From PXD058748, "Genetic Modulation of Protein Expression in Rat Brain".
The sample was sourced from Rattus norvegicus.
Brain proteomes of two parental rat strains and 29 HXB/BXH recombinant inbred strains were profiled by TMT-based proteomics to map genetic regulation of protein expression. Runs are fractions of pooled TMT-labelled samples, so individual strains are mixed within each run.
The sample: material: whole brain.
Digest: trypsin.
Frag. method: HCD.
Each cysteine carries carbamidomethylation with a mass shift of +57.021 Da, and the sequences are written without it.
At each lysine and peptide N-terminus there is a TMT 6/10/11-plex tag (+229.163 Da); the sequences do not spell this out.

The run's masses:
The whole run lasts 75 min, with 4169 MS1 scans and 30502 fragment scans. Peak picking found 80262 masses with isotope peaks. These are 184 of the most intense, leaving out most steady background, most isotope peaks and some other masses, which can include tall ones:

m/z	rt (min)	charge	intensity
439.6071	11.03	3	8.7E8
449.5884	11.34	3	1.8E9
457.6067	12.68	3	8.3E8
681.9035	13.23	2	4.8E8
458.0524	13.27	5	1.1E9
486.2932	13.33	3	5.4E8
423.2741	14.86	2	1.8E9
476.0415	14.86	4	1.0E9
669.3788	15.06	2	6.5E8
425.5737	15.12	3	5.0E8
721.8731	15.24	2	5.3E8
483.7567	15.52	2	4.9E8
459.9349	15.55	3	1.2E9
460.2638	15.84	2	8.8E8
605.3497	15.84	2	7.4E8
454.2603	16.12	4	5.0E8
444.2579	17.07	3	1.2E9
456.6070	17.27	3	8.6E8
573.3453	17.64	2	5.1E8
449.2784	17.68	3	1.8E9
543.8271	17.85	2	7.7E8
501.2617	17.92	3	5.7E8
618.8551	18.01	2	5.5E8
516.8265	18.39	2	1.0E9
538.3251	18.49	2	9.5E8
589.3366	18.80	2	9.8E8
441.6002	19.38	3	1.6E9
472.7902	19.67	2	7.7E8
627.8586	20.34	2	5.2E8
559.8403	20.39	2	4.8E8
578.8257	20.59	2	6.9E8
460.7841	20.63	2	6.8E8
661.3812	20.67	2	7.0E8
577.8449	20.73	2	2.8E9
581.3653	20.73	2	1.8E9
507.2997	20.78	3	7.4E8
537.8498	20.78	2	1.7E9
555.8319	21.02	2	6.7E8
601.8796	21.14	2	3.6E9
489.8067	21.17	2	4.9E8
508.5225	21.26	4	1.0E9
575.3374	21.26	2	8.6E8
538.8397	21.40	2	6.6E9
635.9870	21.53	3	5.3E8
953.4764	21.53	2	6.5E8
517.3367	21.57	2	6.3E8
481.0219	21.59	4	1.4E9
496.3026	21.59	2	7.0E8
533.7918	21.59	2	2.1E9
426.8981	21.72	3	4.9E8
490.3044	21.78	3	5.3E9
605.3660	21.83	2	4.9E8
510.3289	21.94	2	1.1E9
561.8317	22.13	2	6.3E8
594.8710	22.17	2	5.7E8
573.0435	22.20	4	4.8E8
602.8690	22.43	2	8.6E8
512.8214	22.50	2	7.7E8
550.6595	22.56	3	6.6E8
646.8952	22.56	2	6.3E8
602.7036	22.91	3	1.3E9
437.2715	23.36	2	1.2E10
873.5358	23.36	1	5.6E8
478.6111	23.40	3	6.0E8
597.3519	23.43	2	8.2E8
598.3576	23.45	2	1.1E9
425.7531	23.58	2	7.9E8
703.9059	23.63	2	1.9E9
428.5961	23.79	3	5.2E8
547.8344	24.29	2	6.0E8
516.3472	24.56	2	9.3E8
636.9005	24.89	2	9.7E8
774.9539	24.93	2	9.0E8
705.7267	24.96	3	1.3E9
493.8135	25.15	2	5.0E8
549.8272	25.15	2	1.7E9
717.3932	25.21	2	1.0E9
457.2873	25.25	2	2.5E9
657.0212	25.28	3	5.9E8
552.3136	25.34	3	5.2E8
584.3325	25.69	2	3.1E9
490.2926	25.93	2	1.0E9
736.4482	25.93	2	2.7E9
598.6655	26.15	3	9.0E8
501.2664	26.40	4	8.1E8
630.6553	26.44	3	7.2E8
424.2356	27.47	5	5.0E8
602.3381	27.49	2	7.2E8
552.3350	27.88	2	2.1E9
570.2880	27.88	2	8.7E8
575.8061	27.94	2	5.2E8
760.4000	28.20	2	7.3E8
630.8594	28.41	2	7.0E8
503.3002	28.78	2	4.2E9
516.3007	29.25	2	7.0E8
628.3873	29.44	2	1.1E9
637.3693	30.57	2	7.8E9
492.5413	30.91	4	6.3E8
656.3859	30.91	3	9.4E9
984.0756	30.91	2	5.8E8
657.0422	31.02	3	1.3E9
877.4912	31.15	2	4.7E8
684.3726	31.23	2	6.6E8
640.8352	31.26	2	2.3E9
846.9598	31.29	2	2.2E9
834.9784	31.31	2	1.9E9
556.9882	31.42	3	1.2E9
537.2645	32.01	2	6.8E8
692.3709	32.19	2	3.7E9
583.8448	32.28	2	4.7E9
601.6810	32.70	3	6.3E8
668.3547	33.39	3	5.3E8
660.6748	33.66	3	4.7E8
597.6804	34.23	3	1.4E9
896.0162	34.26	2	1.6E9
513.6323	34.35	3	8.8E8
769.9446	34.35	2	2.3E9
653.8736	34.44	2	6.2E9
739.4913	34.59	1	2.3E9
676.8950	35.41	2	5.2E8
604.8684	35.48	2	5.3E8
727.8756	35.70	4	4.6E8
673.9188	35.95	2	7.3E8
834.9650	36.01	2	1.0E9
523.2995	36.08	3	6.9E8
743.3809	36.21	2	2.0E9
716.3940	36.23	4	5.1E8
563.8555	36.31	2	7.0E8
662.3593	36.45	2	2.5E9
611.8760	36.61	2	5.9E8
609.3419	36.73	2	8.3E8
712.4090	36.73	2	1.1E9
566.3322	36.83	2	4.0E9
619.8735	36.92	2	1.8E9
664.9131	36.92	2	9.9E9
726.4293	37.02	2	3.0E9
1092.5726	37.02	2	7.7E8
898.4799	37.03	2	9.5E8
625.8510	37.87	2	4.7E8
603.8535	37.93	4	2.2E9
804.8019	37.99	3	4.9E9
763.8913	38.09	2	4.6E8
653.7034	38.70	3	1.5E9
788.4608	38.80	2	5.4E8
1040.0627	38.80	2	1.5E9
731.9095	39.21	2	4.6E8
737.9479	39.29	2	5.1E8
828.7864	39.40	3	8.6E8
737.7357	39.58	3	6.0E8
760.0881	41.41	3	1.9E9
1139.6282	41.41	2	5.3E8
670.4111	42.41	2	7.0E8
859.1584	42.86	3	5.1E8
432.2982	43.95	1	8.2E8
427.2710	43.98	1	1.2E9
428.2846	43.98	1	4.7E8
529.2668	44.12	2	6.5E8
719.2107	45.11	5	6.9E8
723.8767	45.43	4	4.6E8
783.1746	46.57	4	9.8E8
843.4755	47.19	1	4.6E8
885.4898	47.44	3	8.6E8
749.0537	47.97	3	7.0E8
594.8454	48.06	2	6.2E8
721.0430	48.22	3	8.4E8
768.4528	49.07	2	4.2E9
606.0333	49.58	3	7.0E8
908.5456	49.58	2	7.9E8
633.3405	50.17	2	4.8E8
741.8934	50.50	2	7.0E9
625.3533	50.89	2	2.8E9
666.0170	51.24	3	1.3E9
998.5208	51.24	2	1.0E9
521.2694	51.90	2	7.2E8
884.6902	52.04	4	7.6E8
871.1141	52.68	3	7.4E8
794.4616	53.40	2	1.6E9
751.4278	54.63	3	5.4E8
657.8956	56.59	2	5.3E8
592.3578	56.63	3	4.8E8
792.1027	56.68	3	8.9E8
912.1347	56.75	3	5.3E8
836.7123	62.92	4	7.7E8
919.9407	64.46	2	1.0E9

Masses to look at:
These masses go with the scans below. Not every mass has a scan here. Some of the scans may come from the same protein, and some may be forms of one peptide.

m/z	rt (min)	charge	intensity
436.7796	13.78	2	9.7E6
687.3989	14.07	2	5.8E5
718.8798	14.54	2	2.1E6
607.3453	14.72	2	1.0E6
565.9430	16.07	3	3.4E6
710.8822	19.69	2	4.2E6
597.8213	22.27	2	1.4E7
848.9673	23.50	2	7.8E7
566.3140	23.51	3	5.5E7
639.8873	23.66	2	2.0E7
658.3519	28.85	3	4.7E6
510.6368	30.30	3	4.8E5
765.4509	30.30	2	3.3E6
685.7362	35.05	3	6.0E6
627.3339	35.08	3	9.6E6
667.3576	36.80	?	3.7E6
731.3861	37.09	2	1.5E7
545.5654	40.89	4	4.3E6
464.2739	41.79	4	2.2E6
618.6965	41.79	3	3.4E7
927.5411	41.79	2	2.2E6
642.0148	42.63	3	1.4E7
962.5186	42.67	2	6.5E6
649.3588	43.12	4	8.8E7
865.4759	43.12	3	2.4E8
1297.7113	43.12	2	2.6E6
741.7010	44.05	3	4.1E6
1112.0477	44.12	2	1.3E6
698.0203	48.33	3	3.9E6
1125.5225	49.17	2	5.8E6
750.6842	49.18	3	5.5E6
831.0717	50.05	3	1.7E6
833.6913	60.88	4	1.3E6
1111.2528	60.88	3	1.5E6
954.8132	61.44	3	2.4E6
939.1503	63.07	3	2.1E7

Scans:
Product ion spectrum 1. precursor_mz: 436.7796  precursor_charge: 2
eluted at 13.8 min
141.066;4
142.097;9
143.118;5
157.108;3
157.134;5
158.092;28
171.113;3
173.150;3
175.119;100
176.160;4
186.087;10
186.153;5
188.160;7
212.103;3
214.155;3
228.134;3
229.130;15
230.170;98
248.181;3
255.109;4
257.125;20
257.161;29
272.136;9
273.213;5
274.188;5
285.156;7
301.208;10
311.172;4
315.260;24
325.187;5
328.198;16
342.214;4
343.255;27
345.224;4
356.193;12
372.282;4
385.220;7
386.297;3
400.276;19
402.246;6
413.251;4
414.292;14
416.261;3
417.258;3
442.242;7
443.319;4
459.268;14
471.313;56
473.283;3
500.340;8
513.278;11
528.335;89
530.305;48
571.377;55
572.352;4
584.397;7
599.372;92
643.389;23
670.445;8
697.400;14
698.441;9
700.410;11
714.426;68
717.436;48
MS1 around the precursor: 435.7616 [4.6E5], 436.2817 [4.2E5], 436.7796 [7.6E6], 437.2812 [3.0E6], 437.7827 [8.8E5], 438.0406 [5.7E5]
Peak annotations: 175.119 y1 | 274.188 y2 | 345.224 y3 | 402.246 y4 | 459.268 y5 | 530.305 y6 | 343.255 b1 | 414.292 b2 | 471.313 b3 | 528.335 b4 | 599.372 b5 | 698.441 b6 | 157.108 y1-H2O | 158.092 y1-NH3 | 257.161 y2-NH3 | 328.198 y3-NH3 | 385.220 y4-NH3 | 442.242 y5-NH3 | 513.278 y6-NH3 | 315.260 a1 | 386.297 a2 | 443.319 a3 | 500.340 a4 | 571.377 a5 | 670.445 a6 | 143.118 int. AV-CO | 171.113 int. AV | 186.087 int. AGG | 228.134 int. GAV | 257.125 int. AGGA | 285.156 int. GGAV | 230.170 tag ion
Assignment: IAGGAVR
Assignment confidence: probable
Other contenders: -
Source protein: CCA tRNA nucleotidyltransferase 1, mitochondrial (Trnt1, Q4VBH2)

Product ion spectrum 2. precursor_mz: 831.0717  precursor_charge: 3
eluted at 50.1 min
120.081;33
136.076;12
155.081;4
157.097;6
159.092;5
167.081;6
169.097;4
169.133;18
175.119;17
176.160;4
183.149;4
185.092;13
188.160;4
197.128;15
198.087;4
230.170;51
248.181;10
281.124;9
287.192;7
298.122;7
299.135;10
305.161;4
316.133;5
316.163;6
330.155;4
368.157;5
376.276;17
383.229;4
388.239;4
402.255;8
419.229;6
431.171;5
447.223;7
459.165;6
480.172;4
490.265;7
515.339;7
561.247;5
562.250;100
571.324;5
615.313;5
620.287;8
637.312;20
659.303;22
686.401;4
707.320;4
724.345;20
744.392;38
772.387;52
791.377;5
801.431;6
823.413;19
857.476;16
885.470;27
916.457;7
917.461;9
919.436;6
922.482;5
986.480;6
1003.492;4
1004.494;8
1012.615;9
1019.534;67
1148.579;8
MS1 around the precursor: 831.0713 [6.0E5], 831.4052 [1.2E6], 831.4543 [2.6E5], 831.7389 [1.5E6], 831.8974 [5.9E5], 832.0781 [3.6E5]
Peak annotations: 175.119 y1 | 637.312 y5 | 724.345 y6 | 823.413 y7 | 922.482 y8 | 1019.534 y9 | 1148.579 y10 | 287.192 b1 | 447.223 b2 | 562.250 b3 | 659.303 b4 | 772.387 b5 | 885.470 b6 | 305.161 y2-NH3 | 620.287 y5-NH3 | 707.320 y6-NH3 | 419.229 a2 | 744.392 a5 | 857.476 a6 | 157.097 int. PS-CO | 167.081 int. PS-H2O | 169.133 int. PV-CO | 185.092 int. PS | 197.128 int. PV | 281.124 int. PSN-H2O | 298.122 int. PSM-H2O | 299.135 int. PSN | 316.133 int. PSM | 383.229 int. PVVS | 459.165 int. PSNC | 120.081 immonium F | 230.170 tag ion
Assignment: GCDPLLPSNCEPVVSPSMFR
Assignment confidence: secure
Other contenders: -
Source protein: mRNA (2'-O-methyladenosine-N(6)-)-methyltransferase (Pcif1, A6JXC6)

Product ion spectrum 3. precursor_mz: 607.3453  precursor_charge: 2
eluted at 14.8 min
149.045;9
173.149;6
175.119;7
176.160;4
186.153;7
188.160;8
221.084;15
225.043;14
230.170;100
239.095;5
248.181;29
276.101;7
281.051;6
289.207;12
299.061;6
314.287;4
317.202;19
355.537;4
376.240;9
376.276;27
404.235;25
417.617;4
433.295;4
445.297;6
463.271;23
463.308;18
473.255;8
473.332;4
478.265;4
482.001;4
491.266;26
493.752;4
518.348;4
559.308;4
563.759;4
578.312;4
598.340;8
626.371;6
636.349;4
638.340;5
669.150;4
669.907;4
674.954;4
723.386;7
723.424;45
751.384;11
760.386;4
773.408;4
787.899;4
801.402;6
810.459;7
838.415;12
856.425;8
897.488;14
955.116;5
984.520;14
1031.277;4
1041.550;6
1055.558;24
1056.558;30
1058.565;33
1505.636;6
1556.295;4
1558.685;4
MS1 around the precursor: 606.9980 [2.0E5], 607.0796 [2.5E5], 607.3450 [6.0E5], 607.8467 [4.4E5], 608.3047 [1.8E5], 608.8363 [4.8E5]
Peak annotations: 376.276 y1 | 463.308 y2 | 626.371 y3 | 723.424 y4 | 810.459 y5 | 897.488 y6 | 317.202 b1 | 404.235 b2 | 491.266 b3 | 751.384 b5 | 838.415 b6 | 445.297 y2-H2O | 473.255 b3-H2O | 289.207 a1 | 376.240 a2 | 463.271 a3 | 723.386 a5 | 598.340 p-H2O^2+ | 230.170 tag ion
Assignment: SSSPYSK
Assignment confidence: probable
Other contenders: -
Source protein: Mitochondrial fission regulator (Q7TP73)

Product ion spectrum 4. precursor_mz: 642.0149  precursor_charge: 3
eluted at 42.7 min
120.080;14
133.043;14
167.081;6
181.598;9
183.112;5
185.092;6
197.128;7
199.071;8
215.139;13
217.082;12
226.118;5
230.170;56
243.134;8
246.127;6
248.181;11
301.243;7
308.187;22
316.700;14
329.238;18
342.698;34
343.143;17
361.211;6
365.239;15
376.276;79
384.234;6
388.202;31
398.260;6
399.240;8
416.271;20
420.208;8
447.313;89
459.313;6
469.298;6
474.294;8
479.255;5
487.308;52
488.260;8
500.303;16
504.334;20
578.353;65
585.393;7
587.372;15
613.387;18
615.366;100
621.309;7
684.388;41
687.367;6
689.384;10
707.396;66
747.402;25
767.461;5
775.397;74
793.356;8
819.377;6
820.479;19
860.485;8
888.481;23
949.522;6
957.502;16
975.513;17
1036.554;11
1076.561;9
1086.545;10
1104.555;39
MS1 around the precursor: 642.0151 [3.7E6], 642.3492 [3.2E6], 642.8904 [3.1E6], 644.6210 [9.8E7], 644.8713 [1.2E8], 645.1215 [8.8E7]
Peak annotations: 376.276 y1 | 447.313 y2 | 578.353 y3 | 707.396 y4 | 820.479 y5 | 949.522 y6 | 1036.554 y7 | 329.238 b1 | 416.271 b2 | 487.308 b3 | 615.366 b4 | 775.397 b5 | 888.481 b6 | 975.513 b7 | 1104.555 b8 | 689.384 y4-H2O | 398.260 b2-H2O | 469.298 b3-H2O | 957.502 b7-H2O | 1086.545 b8-H2O | 301.243 a1 | 459.313 a3 | 587.372 a4 | 747.402 a5 | 860.485 a6 | 1076.561 a8 | 199.071 int. SE-H2O | 215.139 int. EI-CO | 217.082 int. SE | 243.134 int. EI | 133.043 immonium C(cam) | 230.170 tag ion
Assignment: VSAQCLSEIEMAK
Assignment confidence: secure
Other contenders: -
Source protein: Flotillin-1 (Flot1, Q9Z1E1)

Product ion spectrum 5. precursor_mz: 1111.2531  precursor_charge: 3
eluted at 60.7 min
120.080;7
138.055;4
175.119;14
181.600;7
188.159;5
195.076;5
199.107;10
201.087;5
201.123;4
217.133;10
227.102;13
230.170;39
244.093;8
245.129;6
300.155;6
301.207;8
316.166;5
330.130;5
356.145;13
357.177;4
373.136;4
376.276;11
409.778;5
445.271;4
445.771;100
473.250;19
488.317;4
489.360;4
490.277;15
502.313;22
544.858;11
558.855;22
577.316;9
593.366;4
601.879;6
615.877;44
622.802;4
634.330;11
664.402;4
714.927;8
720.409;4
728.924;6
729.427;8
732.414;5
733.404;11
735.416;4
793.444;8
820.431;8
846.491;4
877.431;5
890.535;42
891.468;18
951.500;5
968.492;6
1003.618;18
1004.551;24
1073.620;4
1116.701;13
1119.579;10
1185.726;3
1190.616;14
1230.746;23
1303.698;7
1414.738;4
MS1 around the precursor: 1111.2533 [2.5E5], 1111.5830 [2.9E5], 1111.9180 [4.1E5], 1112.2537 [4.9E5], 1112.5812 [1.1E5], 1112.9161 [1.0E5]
Peak annotations: 175.119 y1 | 490.277 y4 | 634.330 y6 | 733.404 y7 | 820.431 y8 | 891.468 y9 | 1004.551 y10 | 1119.579 y11 | 1190.616 y12 | 1303.698 y13 | 890.535 b4 | 445.771 b4^2+ | 1003.618 b5 | 502.313 b5^2+ | 1116.701 b6 | 558.855 b6^2+ | 1230.746 b7 | 615.877 b7^2+ | 664.402 b8^2+ | 728.924 b9^2+ | 793.444 b10^2+ | 473.250 y4-NH3 | 1414.738 y14-NH3 | 720.409 b9-NH3^2+ | 199.107 int. PE-CO | 201.087 int. EA | 217.133 int. PF-CO | 227.102 int. PE | 244.093 int. DQ | 245.129 int. PF | 300.155 int. LAD | 316.166 int. PFA | 330.130 int. EEA | 356.145 int. PEE | 357.177 int. DQL | 373.136 int. EDQ | 120.080 immonium F | 230.170 tag ion | 729.427 b9^2+ iso1
Assignment: SKTDLLNPEEAEDQLADIASVGSPFAR
Assignment confidence: secure
Other contenders: -
Source protein: Voltage-dependent P/Q-type calcium channel subunit alpha (Cacna1a, A0A0G2JXK1)

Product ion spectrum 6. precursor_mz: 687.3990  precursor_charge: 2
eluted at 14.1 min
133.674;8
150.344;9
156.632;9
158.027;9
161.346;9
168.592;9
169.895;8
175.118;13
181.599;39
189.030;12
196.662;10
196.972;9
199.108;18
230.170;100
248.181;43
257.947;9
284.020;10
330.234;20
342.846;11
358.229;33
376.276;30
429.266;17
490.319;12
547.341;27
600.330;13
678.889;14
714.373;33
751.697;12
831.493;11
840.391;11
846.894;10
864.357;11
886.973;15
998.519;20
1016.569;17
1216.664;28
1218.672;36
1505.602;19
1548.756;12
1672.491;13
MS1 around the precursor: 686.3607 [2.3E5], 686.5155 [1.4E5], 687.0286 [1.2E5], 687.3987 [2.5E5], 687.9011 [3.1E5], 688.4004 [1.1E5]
Peak annotations: 376.276 y1 | 490.319 y2 | 547.341 y3 | 831.493 y6 | 1016.569 y8 | 358.229 b1 | 429.266 b2 | 600.330 b4 | 714.373 b5 | 998.519 b8 | 330.234 a1 | 678.889 p-NH3^2+ | 230.170 tag ion
Assignment: QANGNLGNK
Assignment confidence: secure
Other contenders: -
Source protein: Ankyrin 1 (Ank1, A0A8I5ZJ94)

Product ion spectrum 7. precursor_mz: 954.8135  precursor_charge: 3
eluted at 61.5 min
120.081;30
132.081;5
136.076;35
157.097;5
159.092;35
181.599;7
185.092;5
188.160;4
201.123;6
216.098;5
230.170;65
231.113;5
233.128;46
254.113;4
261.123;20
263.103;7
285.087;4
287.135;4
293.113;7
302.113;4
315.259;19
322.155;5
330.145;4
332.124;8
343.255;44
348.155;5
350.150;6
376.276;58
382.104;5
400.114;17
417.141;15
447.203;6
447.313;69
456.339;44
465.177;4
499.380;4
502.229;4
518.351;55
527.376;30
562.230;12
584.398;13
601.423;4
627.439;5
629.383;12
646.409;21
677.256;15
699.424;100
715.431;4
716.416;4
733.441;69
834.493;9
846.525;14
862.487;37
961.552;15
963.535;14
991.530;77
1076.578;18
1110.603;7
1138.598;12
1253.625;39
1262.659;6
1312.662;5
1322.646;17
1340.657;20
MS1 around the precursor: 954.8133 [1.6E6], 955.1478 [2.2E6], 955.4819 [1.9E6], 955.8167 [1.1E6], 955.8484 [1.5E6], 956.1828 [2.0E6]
Peak annotations: 376.276 y1 | 447.313 y2 | 518.351 y3 | 646.409 y4 | 733.441 y5 | 846.525 y6 | 961.552 y7 | 1076.578 y8 | 1262.659 y9 | 343.255 b1 | 456.339 b2 | 527.376 b3 | 584.398 b4 | 699.424 b5 | 862.487 b6 | 991.530 b7 | 1138.598 b8 | 1253.625 b9 | 1340.657 b10 | 629.383 y4-NH3 | 715.431 y5-H2O | 716.416 y5-NH3 | 1322.646 b10-H2O | 315.259 a1 | 499.380 a3 | 834.493 a6 | 963.535 a7 | 1110.603 a8 | 1312.662 a10 | 157.097 int. SP-CO | 185.092 int. SP | 201.123 int. IS | 216.098 int. SQ | 233.128 int. PY-CO | 261.123 int. PY | 263.103 int. FD | 287.135 int. SQA | 293.113 int. YE | 302.113 int. WD | 322.155 int. YW-CO | 330.145 int. SPY-H2O | 348.155 int. SPY | 350.150 int. YW | 417.141 int. WDD | 447.203 int. PYW | 465.177 int. YWD | 562.230 int. PYWD | 677.256 int. PYWDD | 120.081 immonium F | 136.076 immonium Y | 159.092 immonium W | 230.170 tag ion
Assignment: ILAGDYEFDSPYWDDISQAAK
Assignment confidence: secure
Other contenders: -
Source protein: CaM kinase-like vesicle-associated protein (Camkv, Q63092)

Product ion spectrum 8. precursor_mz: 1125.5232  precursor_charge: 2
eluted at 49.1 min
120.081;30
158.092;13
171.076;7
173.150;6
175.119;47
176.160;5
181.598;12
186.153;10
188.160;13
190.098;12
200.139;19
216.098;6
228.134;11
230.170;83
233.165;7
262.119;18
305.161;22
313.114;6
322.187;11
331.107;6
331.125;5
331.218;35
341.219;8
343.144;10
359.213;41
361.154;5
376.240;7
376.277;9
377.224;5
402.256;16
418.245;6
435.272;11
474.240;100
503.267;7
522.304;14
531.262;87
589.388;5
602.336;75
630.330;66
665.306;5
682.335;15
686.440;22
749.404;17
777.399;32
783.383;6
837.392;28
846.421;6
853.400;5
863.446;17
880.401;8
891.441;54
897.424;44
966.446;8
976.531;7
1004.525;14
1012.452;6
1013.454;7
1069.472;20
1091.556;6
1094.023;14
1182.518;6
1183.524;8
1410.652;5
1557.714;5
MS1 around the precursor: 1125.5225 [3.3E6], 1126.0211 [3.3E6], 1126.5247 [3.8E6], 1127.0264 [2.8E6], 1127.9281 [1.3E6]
Peak annotations: 175.119 y1 | 322.187 y2 | 435.272 y3 | 522.304 y4 | 682.335 y5 | 783.383 y6 | 897.424 y7 | 1012.452 y8 | 359.213 b1 | 474.240 b2 | 531.262 b3 | 630.330 b4 | 777.399 b5 | 891.441 b6 | 1004.525 b7 | 1091.556 b8 | 158.092 y1-NH3 | 305.161 y2-NH3 | 418.245 y3-NH3 | 665.306 y5-NH3 | 880.401 y7-NH3 | 1182.518 y10-CH4SO | 331.218 a1 | 503.267 a3 | 602.336 a4 | 749.404 a5 | 863.446 a6 | 976.531 a7 | 200.139 int. NI-CO | 216.098 int. NT | 228.134 int. NI | 262.119 int. FN | 313.114 int. DNT-H2O | 331.125 int. DNT | 343.144 int. CSL-H2O | 361.154 int. CSL | 120.081 immonium F | 230.170 tag ion | 1013.454 y8 iso1 | 1183.524 y10-CH4SO iso1
Assignment: EDGVFNISM(ox)DNTCSLFR
Assignment confidence: secure
Other contenders: -
Source protein: GMP synthase [glutamine-hydrolyzing] (Gmps, Q4V7C6)

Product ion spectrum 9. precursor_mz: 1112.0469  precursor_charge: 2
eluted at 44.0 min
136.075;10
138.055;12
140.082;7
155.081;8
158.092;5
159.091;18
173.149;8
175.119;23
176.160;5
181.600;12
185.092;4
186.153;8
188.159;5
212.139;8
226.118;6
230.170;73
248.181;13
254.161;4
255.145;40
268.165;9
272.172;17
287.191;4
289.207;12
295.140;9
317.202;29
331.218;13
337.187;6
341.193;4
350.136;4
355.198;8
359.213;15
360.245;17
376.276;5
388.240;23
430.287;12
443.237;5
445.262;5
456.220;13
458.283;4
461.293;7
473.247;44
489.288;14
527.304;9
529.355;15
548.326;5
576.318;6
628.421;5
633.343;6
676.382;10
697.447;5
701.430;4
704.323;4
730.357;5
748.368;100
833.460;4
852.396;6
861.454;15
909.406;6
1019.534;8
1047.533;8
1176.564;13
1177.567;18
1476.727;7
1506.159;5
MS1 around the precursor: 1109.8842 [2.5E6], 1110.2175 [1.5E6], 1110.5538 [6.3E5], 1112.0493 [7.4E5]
Peak annotations: 175.119 y1 | 272.172 y2 | 473.247 y4 | 909.406 y8 | 1176.564 y11 | 317.202 b1 | 388.240 b2 | 489.288 b3 | 576.318 b4 | 633.343 b5 | 748.368 b6 | 861.454 b7 | 1047.533 b8 | 158.092 y1-NH3 | 254.161 y2-H2O | 255.145 y2-NH3 | 341.193 y3-H2O | 456.220 y4-NH3 | 730.357 b6-H2O | 289.207 a1 | 360.245 a2 | 461.293 a3 | 548.326 a4 | 833.460 a7 | 1019.534 a8 | 155.081 int. PG | 185.092 int. SP | 268.165 int. PGL | 350.136 int. AYD | 355.198 int. PGLS | 136.075 immonium Y | 159.091 immonium W | 230.170 tag ion | 1177.567 y11 iso1
Assignment: SATSGDIWPGLSAYDNSPR
Assignment confidence: secure
Other contenders: -
Source protein: Mitochondrial fission regulator (Q7TP73)

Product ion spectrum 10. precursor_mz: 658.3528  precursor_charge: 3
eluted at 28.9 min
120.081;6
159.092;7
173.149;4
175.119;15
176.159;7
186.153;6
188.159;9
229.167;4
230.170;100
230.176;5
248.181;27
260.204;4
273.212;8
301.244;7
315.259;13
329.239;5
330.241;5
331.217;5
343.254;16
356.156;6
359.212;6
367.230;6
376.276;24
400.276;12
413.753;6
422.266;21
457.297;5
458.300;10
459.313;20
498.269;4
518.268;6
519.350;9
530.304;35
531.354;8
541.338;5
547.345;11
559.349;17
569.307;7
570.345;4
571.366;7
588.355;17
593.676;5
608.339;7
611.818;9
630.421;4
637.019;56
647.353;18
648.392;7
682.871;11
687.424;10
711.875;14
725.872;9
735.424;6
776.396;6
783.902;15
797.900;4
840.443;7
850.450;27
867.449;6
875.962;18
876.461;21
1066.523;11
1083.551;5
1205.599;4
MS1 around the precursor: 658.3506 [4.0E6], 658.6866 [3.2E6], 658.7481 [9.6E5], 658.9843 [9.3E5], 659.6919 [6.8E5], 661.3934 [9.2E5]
Peak annotations: 376.276 y1 | 343.254 b1 | 400.276 b2 | 547.345 b3 | 648.392 b4 | 735.424 b5 | 850.450 b6 | 1066.523 b8 | 611.818 b9^2+ | 725.872 b11^2+ | 459.313 y2-CH4SO | 588.355 y3-CH4SO | 687.424 y4-CH4SO | 1205.599 b9-NH3 | 315.259 a1 | 519.350 a3 | 637.019 p-CH4SO^3+ | 120.081 immonium F | 230.170 tag ion
Assignment: LGFTSDTDRVEM(ox)K
Assignment confidence: secure
Other contenders: -
Source protein: Ankyrin 1 (Ank1, A0A8I5ZJ94)

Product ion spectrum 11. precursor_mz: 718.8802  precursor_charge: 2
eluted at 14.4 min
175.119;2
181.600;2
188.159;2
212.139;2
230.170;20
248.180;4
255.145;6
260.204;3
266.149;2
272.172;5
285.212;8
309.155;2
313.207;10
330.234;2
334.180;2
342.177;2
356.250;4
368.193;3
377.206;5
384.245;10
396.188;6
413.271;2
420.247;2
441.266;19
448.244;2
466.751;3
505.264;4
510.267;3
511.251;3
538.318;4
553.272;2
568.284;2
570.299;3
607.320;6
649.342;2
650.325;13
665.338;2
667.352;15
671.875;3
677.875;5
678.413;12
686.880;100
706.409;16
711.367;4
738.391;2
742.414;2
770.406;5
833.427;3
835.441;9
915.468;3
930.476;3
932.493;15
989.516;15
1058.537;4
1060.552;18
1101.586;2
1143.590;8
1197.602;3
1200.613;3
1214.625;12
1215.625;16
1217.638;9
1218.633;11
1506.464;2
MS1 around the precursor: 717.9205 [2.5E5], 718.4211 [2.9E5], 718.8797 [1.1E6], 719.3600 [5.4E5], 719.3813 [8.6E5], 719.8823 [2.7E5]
Peak annotations: 175.119 y1 | 272.172 y2 | 570.299 y6 | 667.352 y7 | 334.180 y7^2+ | 738.391 y8 | 835.441 y9 | 932.493 y10 | 466.751 y10^2+ | 989.516 y11 | 1060.552 y12 | 377.206 b1 | 448.244 b2 | 505.264 b3 | 770.406 b6 | 255.145 y2-NH3 | 342.177 y3-NH3 | 553.272 y6-NH3 | 649.342 y7-H2O | 650.325 y7-NH3 | 915.468 y10-NH3 | 384.245 b2-CH4SO | 441.266 b3-CH4SO | 538.318 b4-CH4SO | 706.409 b6-CH4SO | 1101.586 b11-CH4SO | 420.247 a2 | 742.414 a6 | 686.880 p-CH4SO^2+ | 266.149 int. PPA | 309.155 int. PPGG | 396.188 int. PPGGS | 230.170 tag ion
Assignment: M(ox)AGPPAPPGGSPR
Assignment confidence: secure
Other contenders: -
Source protein: Voltage-dependent P/Q-type calcium channel subunit alpha (Cacna1a, A0A0G2JXK1)

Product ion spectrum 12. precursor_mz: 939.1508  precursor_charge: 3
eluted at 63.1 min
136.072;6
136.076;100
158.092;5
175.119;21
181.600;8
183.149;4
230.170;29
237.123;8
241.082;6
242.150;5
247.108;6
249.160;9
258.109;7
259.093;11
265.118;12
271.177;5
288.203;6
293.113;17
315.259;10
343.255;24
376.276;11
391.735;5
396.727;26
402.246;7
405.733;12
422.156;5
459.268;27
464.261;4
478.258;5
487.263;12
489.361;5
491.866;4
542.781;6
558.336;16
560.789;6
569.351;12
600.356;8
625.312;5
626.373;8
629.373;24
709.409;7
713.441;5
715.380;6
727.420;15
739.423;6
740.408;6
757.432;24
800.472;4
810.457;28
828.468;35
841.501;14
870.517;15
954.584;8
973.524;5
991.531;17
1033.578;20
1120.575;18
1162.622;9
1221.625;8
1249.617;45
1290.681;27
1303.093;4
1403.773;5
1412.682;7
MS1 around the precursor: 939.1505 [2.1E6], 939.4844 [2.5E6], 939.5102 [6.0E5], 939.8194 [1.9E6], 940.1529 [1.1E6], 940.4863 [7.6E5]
Peak annotations: 175.119 y1 | 288.203 y2 | 402.246 y3 | 459.268 y4 | 558.336 y5 | 629.373 y6 | 757.432 y7 | 870.517 y8 | 1033.578 y9 | 1162.622 y10 | 1290.681 y12 | 1403.773 y13 | 343.255 b1 | 569.351 b3 | 626.373 b4 | 727.420 b5 | 828.468 b6 | 991.531 b7 | 1120.575 b8 | 1249.617 b9 | 1412.682 b10 | 158.092 y1-NH3 | 271.177 y2-NH3 | 740.408 y7-NH3 | 709.409 b5-H2O | 810.457 b6-H2O | 973.524 b7-H2O | 315.259 a1 | 800.472 a6 | 1221.625 a9 | 237.123 int. TY-CO | 241.082 int. EE-H2O | 242.150 int. LQ | 247.108 int. TY-H2O | 258.109 int. GAE | 259.093 int. EE | 265.118 int. TY | 293.113 int. YE | 422.156 int. YEE | 136.076 immonium Y | 230.170 tag ion
Assignment: LPEGTTYEEYLGAEYLQAVGNIR
Assignment confidence: secure
Other contenders: -
Source protein: Serotransferrin (Tf, P12346)

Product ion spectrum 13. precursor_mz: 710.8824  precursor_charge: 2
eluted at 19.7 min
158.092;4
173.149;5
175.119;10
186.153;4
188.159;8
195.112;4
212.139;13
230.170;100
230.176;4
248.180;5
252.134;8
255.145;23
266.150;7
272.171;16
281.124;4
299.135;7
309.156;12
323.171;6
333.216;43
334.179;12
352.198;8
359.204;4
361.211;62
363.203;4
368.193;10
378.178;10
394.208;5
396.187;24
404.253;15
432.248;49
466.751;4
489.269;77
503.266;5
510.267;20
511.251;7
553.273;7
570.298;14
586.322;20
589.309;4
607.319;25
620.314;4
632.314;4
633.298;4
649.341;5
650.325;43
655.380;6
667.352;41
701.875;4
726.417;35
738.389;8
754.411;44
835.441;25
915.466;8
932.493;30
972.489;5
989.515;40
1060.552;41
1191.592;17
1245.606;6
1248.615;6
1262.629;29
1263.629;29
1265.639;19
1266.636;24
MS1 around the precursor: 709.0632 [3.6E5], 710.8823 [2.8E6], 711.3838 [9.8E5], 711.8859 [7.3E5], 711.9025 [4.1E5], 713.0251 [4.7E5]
Compared with scan 11, this peptide measures about 16.00 Da lighter. The peaks in common include that scan's y7, y7^2+, y8, y9, y10, y10^2+, y11 and y12. Shifted by that mass: that scan's b1 to 361.211, b2 to 432.248, b3 to 489.269, b6 to 754.411.
Peak annotations: 175.119 y1 | 272.171 y2 | 359.204 y3 | 570.298 y6 | 667.352 y7 | 334.179 y7^2+ | 738.389 y8 | 835.441 y9 | 932.493 y10 | 466.751 y10^2+ | 989.515 y11 | 1060.552 y12 | 361.211 b1 | 432.248 b2 | 489.269 b3 | 586.322 b4 | 754.411 b6 | 158.092 y1-NH3 | 255.145 y2-NH3 | 553.273 y6-NH3 | 649.341 y7-H2O | 650.325 y7-NH3 | 915.466 y10-NH3 | 972.489 y11-NH3 | 333.216 a1 | 404.253 a2 | 726.417 a6 | 701.875 p-H2O^2+ | 195.112 int. PP | 252.134 int. GPP | 266.150 int. PPA | 299.135 int. PGGS | 309.156 int. PPGG | 323.171 int. AGPP | 363.203 int. PPAP | 396.187 int. PPGGS | 230.170 tag ion
Assignment: MAGPPAPPGGSPR
Assignment confidence: secure
Other contenders: -
Source protein: Voltage-dependent P/Q-type calcium channel subunit alpha (Cacna1a, A0A0G2JXK1)

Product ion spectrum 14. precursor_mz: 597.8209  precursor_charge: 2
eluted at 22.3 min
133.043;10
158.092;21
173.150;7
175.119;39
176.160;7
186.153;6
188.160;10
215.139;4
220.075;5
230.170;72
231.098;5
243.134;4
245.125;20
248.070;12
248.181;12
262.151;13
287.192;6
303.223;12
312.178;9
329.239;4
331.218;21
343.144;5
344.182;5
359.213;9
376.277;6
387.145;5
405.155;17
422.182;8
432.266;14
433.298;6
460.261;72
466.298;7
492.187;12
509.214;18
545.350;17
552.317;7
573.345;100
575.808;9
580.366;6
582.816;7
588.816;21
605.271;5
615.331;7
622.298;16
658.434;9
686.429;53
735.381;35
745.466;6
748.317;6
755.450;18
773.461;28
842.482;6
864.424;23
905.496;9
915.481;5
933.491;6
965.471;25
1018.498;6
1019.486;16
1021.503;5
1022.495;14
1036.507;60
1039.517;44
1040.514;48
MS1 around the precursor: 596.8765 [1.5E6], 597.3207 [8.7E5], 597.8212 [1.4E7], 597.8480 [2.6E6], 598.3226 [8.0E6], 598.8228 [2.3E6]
Peak annotations: 175.119 y1 | 262.151 y2 | 422.182 y3 | 509.214 y4 | 622.298 y5 | 735.381 y6 | 864.424 y7 | 331.218 b1 | 460.261 b2 | 573.345 b3 | 686.429 b4 | 773.461 b5 | 933.491 b6 | 158.092 y1-NH3 | 245.125 y2-NH3 | 405.155 y3-NH3 | 492.187 y4-NH3 | 605.271 y5-NH3 | 755.450 b5-H2O | 915.481 b6-H2O | 303.223 a1 | 432.266 a2 | 545.350 a3 | 658.434 a4 | 745.466 a5 | 905.496 a6 | 588.816 p-H2O^2+ | 215.139 int. EL-CO | 220.075 int. SC-CO | 243.134 int. EL | 248.070 int. SC | 133.043 immonium C(cam) | 230.170 tag ion
Assignment: TELLSCSR
Assignment confidence: secure
Other contenders: -
Source protein: Autophagy-related protein 16-1 (Atg16l1, A0A0G2K9U6)

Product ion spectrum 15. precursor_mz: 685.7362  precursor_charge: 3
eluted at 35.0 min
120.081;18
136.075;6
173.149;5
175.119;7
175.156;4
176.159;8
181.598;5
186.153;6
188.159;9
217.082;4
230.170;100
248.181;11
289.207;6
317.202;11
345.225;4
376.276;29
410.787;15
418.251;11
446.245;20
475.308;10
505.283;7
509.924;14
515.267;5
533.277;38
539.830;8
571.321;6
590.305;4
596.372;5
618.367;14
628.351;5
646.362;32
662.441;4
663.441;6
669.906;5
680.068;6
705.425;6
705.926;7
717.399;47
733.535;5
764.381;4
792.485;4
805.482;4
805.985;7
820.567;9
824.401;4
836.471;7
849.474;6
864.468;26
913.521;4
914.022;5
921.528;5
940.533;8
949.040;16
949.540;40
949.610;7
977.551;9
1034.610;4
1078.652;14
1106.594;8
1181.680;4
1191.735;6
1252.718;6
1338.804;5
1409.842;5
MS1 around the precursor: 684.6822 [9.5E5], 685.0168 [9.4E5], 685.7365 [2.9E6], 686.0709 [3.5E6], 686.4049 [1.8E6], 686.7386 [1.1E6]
Peak annotations: 376.276 y1 | 733.535 y2 | 820.567 y3 | 410.787 y3^2+ | 949.610 y4 | 475.308 y4^2+ | 1078.652 y5 | 539.830 y5^2+ | 1191.735 y6 | 596.372 y6^2+ | 1338.804 y7 | 669.906 y7^2+ | 1409.842 y8 | 705.425 y8^2+ | 805.482 y10^2+ | 317.202 b1 | 446.245 b2 | 533.277 b3 | 646.362 b4 | 717.399 b5 | 864.468 b6 | 977.551 b7 | 1106.594 b8 | 515.267 b3-H2O | 628.351 b4-H2O | 289.207 a1 | 418.251 a2 | 505.283 a3 | 618.367 a4 | 836.471 a6 | 680.068 p-NH3^3+ | 217.082 int. ES | 120.081 immonium F | 230.170 tag ion | 705.926 y8^2+ iso1 | 805.985 y10^2+ iso1
Assignment: SESIAFIEESKK
Assignment confidence: secure
Other contenders: -
Source protein: Nitric oxide synthase 1 (Nos1, P29476)

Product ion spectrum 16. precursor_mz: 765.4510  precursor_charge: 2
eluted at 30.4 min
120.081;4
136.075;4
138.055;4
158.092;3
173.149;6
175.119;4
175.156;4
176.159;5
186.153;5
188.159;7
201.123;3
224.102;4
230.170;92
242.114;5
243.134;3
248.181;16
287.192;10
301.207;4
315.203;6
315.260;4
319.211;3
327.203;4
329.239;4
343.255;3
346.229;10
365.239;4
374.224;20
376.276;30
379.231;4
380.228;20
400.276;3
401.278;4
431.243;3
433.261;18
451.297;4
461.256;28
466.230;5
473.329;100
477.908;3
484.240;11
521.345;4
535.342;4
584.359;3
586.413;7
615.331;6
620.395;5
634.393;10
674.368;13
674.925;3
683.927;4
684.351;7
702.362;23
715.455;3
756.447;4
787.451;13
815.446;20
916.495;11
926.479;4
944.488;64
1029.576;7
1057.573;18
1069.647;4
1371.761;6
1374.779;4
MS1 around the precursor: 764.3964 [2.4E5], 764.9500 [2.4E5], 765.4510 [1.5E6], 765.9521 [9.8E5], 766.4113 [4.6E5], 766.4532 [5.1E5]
Peak annotations: 376.276 y1 | 473.329 y2 | 586.413 y3 | 715.455 y4 | 1069.647 y8 | 287.192 b1 | 374.224 b2 | 461.256 b3 | 615.331 b5 | 702.362 b6 | 815.446 b7 | 944.488 b8 | 1057.573 b9 | 684.351 b6-H2O | 926.479 b8-H2O | 346.229 a2 | 433.261 a3 | 674.368 a6 | 787.451 a7 | 916.495 a8 | 1029.576 a9 | 756.447 p-H2O^2+ | 201.123 int. SL | 224.102 int. SPG-H2O | 242.114 int. SPG | 243.134 int. LE | 484.240 int. PGSLE | 230.170 tag ion
Assignment: GSSPGSLEIPK
Assignment confidence: secure
Other contenders: -
Source protein: Ral GTPase-activating protein subunit alpha-1 (Ralgapa1, O55007)

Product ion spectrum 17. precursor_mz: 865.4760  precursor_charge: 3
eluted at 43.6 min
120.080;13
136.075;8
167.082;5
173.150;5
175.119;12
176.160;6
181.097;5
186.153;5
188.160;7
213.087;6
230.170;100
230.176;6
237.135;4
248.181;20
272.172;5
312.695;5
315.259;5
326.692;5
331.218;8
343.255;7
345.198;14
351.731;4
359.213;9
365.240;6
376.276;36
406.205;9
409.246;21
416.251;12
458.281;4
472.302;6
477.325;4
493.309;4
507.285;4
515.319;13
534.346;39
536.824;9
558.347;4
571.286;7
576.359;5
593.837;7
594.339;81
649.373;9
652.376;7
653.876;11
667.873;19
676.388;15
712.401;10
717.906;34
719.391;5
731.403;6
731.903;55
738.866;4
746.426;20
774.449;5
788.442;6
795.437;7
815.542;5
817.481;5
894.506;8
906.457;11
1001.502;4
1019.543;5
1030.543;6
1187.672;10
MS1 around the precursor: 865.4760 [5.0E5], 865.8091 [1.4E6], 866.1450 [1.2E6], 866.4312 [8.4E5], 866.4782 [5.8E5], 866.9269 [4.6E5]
Peak annotations: 376.276 y1 | 477.325 y2 | 534.346 y3 | 649.373 y4 | 746.426 y5 | 906.457 y6 | 1019.543 y7 | 345.198 b1 | 458.281 b2 | 815.542 b3 | 472.302 b4^2+ | 536.824 b5^2+ | 1187.672 b6 | 594.339 b6^2+ | 667.873 b7^2+ | 731.903 b8^2+ | 788.442 b9^2+ | 213.087 int. PD | 120.080 immonium F | 230.170 tag ion
Assignment: DLKQEDFQLLCPDGTK
Assignment confidence: secure
Other contenders: -
Source protein: Serotransferrin (Tf, P12346)

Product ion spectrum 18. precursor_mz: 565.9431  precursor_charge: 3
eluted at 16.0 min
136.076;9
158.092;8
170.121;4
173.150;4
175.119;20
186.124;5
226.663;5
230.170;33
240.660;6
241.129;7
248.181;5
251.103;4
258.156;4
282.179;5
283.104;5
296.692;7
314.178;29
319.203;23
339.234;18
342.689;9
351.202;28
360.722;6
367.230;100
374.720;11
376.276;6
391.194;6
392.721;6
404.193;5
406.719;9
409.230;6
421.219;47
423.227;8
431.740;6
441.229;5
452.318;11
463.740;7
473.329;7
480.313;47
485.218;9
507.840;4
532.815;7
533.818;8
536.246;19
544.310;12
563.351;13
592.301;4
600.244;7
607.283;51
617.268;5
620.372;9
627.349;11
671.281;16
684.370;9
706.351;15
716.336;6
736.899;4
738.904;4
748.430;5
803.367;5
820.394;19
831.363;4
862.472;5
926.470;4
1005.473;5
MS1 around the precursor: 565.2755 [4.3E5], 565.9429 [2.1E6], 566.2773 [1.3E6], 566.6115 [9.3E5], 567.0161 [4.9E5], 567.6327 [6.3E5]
Peak annotations: 175.119 y1 | 485.218 y3 | 600.244 y4 | 671.281 y5 | 367.230 b1 | 480.313 b2 | 240.660 b2^2+ | 627.349 b3 | 314.178 b3^2+ | 684.370 b4 | 342.689 b4^2+ | 406.719 b5^2+ | 926.470 b6 | 463.740 b6^2+ | 158.092 y1-NH3 | 258.156 y2-CH4SO | 421.219 y3-CH4SO | 536.246 y4-CH4SO | 607.283 y5-CH4SO | 706.351 y6-CH4SO | 820.394 y7-CH4SO | 1005.473 y9-CH4SO | 563.351 b3-CH4SO | 620.372 b4-CH4SO | 748.430 b5-CH4SO | 862.472 b6-CH4SO | 339.234 a1 | 452.318 a2 | 136.076 immonium Y | 230.170 tag ion
Assignment: HIM(ox)GQNVADYM(ox)R
Assignment confidence: secure
Other contenders: -
Source protein: Large ribosomal subunit protein uL18 (Rpl5, P09895)

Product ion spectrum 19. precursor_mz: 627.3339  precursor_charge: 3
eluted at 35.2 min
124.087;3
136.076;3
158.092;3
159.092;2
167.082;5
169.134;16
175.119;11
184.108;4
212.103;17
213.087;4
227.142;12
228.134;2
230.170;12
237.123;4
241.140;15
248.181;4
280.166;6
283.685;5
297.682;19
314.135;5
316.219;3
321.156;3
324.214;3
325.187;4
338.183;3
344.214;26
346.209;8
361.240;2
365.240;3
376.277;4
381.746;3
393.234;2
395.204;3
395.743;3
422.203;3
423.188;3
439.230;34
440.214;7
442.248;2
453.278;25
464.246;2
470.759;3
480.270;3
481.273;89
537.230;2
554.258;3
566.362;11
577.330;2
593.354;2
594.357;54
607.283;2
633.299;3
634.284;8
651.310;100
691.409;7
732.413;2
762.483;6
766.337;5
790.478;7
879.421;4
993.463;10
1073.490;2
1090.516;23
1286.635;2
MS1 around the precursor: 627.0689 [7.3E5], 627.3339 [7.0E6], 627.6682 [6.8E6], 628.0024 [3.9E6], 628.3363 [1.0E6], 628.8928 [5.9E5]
Peak annotations: 175.119 y1 | 338.183 y2 | 439.230 y3 | 554.258 y4 | 651.310 y5 | 766.337 y6 | 879.421 y7 | 440.214 y7^2+ | 993.463 y8 | 1090.516 y9 | 1286.635 y11 | 344.214 b1 | 481.273 b2 | 241.140 b2^2+ | 594.357 b3 | 297.682 b3^2+ | 691.409 b4 | 346.209 b4^2+ | 790.478 b5 | 395.743 b5^2+ | 158.092 y1-NH3 | 321.156 y2-NH3 | 422.203 y3-NH3 | 537.230 y4-NH3 | 633.299 y5-H2O | 634.284 y5-NH3 | 1073.490 y9-NH3 | 464.246 b2-NH3 | 577.330 b3-NH3 | 316.219 a1 | 453.278 a2 | 566.362 a3 | 762.483 a5 | 184.108 int. PN-CO | 212.103 int. PN | 213.087 int. DP | 228.134 int. NL | 314.135 int. PDT | 325.187 int. PNL | 136.076 immonium Y | 230.170 tag ion
Assignment: NHLPVPNLDPDTYR
Assignment confidence: secure
Other contenders: -
Source protein: Sulfite oxidase, mitochondrial (Suox, Q07116)

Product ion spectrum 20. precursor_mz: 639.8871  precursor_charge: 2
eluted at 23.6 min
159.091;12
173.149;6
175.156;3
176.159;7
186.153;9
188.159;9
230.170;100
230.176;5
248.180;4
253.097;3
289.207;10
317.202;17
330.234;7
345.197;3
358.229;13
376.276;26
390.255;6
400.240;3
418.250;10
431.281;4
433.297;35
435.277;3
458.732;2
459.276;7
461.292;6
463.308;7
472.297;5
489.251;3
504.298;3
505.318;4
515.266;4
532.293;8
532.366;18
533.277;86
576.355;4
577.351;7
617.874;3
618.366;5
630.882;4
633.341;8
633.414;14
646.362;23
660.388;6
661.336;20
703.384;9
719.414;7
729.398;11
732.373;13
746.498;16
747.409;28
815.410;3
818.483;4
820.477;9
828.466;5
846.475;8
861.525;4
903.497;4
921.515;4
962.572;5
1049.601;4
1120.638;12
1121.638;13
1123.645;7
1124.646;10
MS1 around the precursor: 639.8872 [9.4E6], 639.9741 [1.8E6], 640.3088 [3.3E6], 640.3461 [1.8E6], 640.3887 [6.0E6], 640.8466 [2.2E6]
Peak annotations: 376.276 y1 | 433.297 y2 | 532.366 y3 | 633.414 y4 | 746.498 y5 | 861.525 y6 | 962.572 y7 | 317.202 b1 | 418.250 b2 | 533.277 b3 | 646.362 b4 | 747.409 b5 | 846.475 b6 | 903.497 b7 | 400.240 b2-H2O | 515.266 b3-H2O | 729.398 b5-H2O | 828.466 b6-H2O | 289.207 a1 | 390.255 a2 | 618.366 a4 | 719.414 a5 | 818.483 a6 | 630.882 p-H2O^2+ | 230.170 tag ion
Assignment: STDLTVGK
Assignment confidence: secure
Other contenders: -
Source protein: Voltage-dependent P/Q-type calcium channel subunit alpha (Cacna1a, A0A0G2JXK1)
Likely also present: STNEAM(ox)EWM(ox)NSK, charge 3, m/z 639.97; its peaks: 463.308 y2 | 532.293 b3 | 577.351 y3 | 661.336 b4 | 732.373 b5

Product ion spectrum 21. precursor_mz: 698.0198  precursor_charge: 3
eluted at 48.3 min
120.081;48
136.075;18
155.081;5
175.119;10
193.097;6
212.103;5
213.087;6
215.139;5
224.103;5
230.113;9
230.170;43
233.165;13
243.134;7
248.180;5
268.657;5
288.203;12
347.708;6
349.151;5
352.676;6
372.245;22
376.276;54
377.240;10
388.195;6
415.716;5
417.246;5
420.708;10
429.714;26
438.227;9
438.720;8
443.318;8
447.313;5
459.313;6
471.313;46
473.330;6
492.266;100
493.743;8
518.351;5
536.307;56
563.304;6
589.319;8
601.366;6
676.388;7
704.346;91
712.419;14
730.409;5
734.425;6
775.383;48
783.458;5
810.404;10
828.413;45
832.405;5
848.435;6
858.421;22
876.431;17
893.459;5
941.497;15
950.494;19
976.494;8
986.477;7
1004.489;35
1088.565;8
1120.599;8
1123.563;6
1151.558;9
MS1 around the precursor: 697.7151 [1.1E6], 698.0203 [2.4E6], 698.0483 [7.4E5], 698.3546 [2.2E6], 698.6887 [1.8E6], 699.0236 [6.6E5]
Peak annotations: 376.276 y1 | 536.307 y2 | 268.657 y2^2+ | 828.413 y4 | 941.497 y5 | 1088.565 y6 | 377.240 b1 | 492.266 b2 | 589.319 b3 | 704.346 b4 | 775.383 b5 | 876.431 b6 | 1004.489 b7 | 1151.558 b8 | 810.404 y4-H2O | 986.477 b7-H2O | 848.435 a6 | 976.494 a7 | 1123.563 a8 | 212.103 int. TQ-H2O | 213.087 int. DP | 215.139 int. IE-CO | 230.113 int. TQ | 243.134 int. IE | 120.081 immonium F | 136.075 immonium Y | 230.170 tag ion
Assignment: FDPDATQFIEYCK
Assignment confidence: secure
Other contenders: -
Source protein: Sodium channel protein type 8 subunit alpha (Scn8a, O88420)

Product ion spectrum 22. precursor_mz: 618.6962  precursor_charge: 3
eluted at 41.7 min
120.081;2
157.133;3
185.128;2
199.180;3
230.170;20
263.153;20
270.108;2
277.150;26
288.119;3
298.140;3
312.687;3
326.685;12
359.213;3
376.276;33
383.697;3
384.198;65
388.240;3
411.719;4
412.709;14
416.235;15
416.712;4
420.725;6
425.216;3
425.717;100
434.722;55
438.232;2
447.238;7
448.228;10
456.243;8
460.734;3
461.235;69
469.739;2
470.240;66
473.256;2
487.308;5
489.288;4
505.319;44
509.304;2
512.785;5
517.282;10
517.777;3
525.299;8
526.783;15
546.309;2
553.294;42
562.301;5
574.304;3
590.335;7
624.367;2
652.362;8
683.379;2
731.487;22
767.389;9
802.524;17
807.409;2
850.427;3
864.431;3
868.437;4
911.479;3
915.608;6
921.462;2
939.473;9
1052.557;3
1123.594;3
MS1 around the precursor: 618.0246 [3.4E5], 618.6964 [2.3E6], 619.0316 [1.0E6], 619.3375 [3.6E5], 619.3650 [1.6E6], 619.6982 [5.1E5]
Peak annotations: 376.276 y1 | 505.319 y2 | 731.487 y4 | 802.524 y5 | 915.608 y6 | 359.213 b1 | 416.235 b2 | 553.294 b3 | 277.150 b3^2+ | 652.362 b4 | 326.685 b4^2+ | 767.389 b5 | 384.198 b5^2+ | 868.437 b6 | 434.722 b6^2+ | 939.473 b7 | 470.240 b7^2+ | 1052.557 b8 | 526.783 b8^2+ | 1123.594 b9 | 562.301 b9^2+ | 487.308 y2-H2O | 850.427 b6-H2O | 425.717 b6-H2O^2+ | 921.462 b7-H2O | 461.235 b7-H2O^2+ | 517.777 b8-H2O^2+ | 388.240 a2 | 525.299 a3 | 624.367 a4 | 911.479 a7 | 157.133 int. AL-CO | 185.128 int. AL | 270.108 int. DTA-H2O | 288.119 int. DTA | 230.170 tag ion
Assignment: EGHVDTALALLEK
Assignment confidence: secure
Other contenders: -
Source protein: Ankyrin 1 (Ank1, A0A8I5ZJ94)

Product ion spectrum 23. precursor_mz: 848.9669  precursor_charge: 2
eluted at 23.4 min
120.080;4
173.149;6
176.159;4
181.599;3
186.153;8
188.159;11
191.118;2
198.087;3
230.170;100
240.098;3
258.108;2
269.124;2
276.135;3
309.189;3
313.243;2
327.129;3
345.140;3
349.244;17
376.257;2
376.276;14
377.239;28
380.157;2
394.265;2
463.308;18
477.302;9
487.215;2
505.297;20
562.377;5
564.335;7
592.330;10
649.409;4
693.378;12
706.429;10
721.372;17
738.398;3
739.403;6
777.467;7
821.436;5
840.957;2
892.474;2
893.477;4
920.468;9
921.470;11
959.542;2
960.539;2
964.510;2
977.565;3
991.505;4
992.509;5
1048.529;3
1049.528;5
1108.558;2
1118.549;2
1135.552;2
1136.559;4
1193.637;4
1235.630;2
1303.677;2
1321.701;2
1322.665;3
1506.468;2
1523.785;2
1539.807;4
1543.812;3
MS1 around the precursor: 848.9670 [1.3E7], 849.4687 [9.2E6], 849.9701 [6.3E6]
Peak annotations: 376.276 y1 | 463.308 y2 | 562.377 y3 | 649.409 y4 | 706.429 y5 | 777.467 y6 | 377.239 b1 | 505.297 b2 | 592.330 b3 | 721.372 b4 | 920.468 b6 | 991.505 b7 | 1048.529 b8 | 1135.552 b9 | 959.542 y8-NH3 | 1303.677 y11-NH3 | 349.244 a1 | 477.302 a2 | 564.335 a3 | 693.378 a4 | 892.474 a6 | 240.098 int. EQ-H2O | 258.108 int. EQ | 327.129 int. QSE-H2O | 345.140 int. QSE | 120.080 immonium F | 230.170 tag ion | 960.539 y8-NH3 iso1
Assignment: FQSEQAAGSVSK
Assignment confidence: secure
Other contenders: -
Source protein: Mitochondrial fission 1 protein (Fis1, P84817)

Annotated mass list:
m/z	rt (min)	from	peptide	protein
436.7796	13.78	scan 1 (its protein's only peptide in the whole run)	IAGGAVR	Trnt1 (rests on one peptide)
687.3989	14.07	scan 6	QANGNLGNK	Ank1
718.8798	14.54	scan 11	M(ox)AGPPAPPGGSPR	Cacna1a
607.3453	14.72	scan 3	SSSPYSK	Mitochondrial fission regulator (Q7TP73)
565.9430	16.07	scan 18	HIM(ox)GQNVADYM(ox)R	Rpl5
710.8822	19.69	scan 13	MAGPPAPPGGSPR	Cacna1a
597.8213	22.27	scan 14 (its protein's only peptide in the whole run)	TELLSCSR	Atg16l1 (rests on one peptide)
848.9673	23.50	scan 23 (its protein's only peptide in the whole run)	FQSEQAAGSVSK	Fis1 (rests on one peptide)
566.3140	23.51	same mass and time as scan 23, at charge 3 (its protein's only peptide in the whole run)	FQSEQAAGSVSK	Fis1 (rests on one peptide)
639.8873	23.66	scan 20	STDLTVGK	Cacna1a
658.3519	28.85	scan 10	LGFTSDTDRVEM(ox)K	Ank1
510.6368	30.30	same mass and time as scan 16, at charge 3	GSSPGSLEIPK	Ralgapa1
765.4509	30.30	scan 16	GSSPGSLEIPK	Ralgapa1
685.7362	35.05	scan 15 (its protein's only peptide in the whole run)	SESIAFIEESKK	Nos1 (rests on one peptide)
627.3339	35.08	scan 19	NHLPVPNLDPDTYR	Suox
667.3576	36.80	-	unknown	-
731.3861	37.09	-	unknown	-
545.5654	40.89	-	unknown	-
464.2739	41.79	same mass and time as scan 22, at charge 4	EGHVDTALALLEK	Ank1
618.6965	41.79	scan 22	EGHVDTALALLEK	Ank1
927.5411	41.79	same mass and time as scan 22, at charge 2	EGHVDTALALLEK	Ank1
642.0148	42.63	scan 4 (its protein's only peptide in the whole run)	VSAQCLSEIEMAK	Flot1 (rests on one peptide)
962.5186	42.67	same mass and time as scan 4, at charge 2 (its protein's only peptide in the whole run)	VSAQCLSEIEMAK	Flot1 (rests on one peptide)
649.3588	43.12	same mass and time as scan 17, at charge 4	DLKQEDFQLLCPDGTK	Tf
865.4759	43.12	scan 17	DLKQEDFQLLCPDGTK	Tf
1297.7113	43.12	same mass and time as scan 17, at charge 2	DLKQEDFQLLCPDGTK	Tf
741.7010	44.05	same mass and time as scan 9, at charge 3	SATSGDIWPGLSAYDNSPR	Mitochondrial fission regulator (Q7TP73)
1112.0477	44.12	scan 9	SATSGDIWPGLSAYDNSPR	Mitochondrial fission regulator (Q7TP73)
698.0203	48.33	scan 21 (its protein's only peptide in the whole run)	FDPDATQFIEYCK	Scn8a (rests on one peptide)
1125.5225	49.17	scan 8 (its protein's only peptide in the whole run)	EDGVFNISM(ox)DNTCSLFR	Gmps (rests on one peptide)
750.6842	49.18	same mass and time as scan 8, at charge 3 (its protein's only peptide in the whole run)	EDGVFNISM(ox)DNTCSLFR	Gmps (rests on one peptide)
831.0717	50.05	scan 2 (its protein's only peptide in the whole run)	GCDPLLPSNCEPVVSPSMFR	Pcif1 (rests on one peptide)
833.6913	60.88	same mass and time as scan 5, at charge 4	SKTDLLNPEEAEDQLADIASVGSPFAR	Cacna1a
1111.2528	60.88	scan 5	SKTDLLNPEEAEDQLADIASVGSPFAR	Cacna1a
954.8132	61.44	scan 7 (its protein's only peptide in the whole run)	ILAGDYEFDSPYWDDISQAAK	Camkv (rests on one peptide)
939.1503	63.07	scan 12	LPEGTTYEEYLGAEYLQAVGNIR	Tf

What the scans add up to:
- Scans 3 and 9: 2 peptides of Mitochondrial fission regulator (Q7TP73). These scans cover residues 287-293 and 346-364 of its 1645 residues.
- Scans 5, 11, 13 and 20: 3 peptides of Voltage-dependent P/Q-type calcium channel subunit alpha (Cacna1a, A0A0G2JXK1). These scans cover residues 519-545, 1989-1996 and 2353-2365 of its 2458 residues.
- Scans 6, 10 and 22: 3 peptides of Ankyrin 1 (Ank1, A0A8I5ZJ94). These scans cover residues 546-558, 691-699 and 1435-1447 of its 1908 residues.
- Scans 12 and 17: 2 peptides of Serotransferrin (Tf, P12346). These scans cover residues 572-587 and 660-682 of its 698 residues.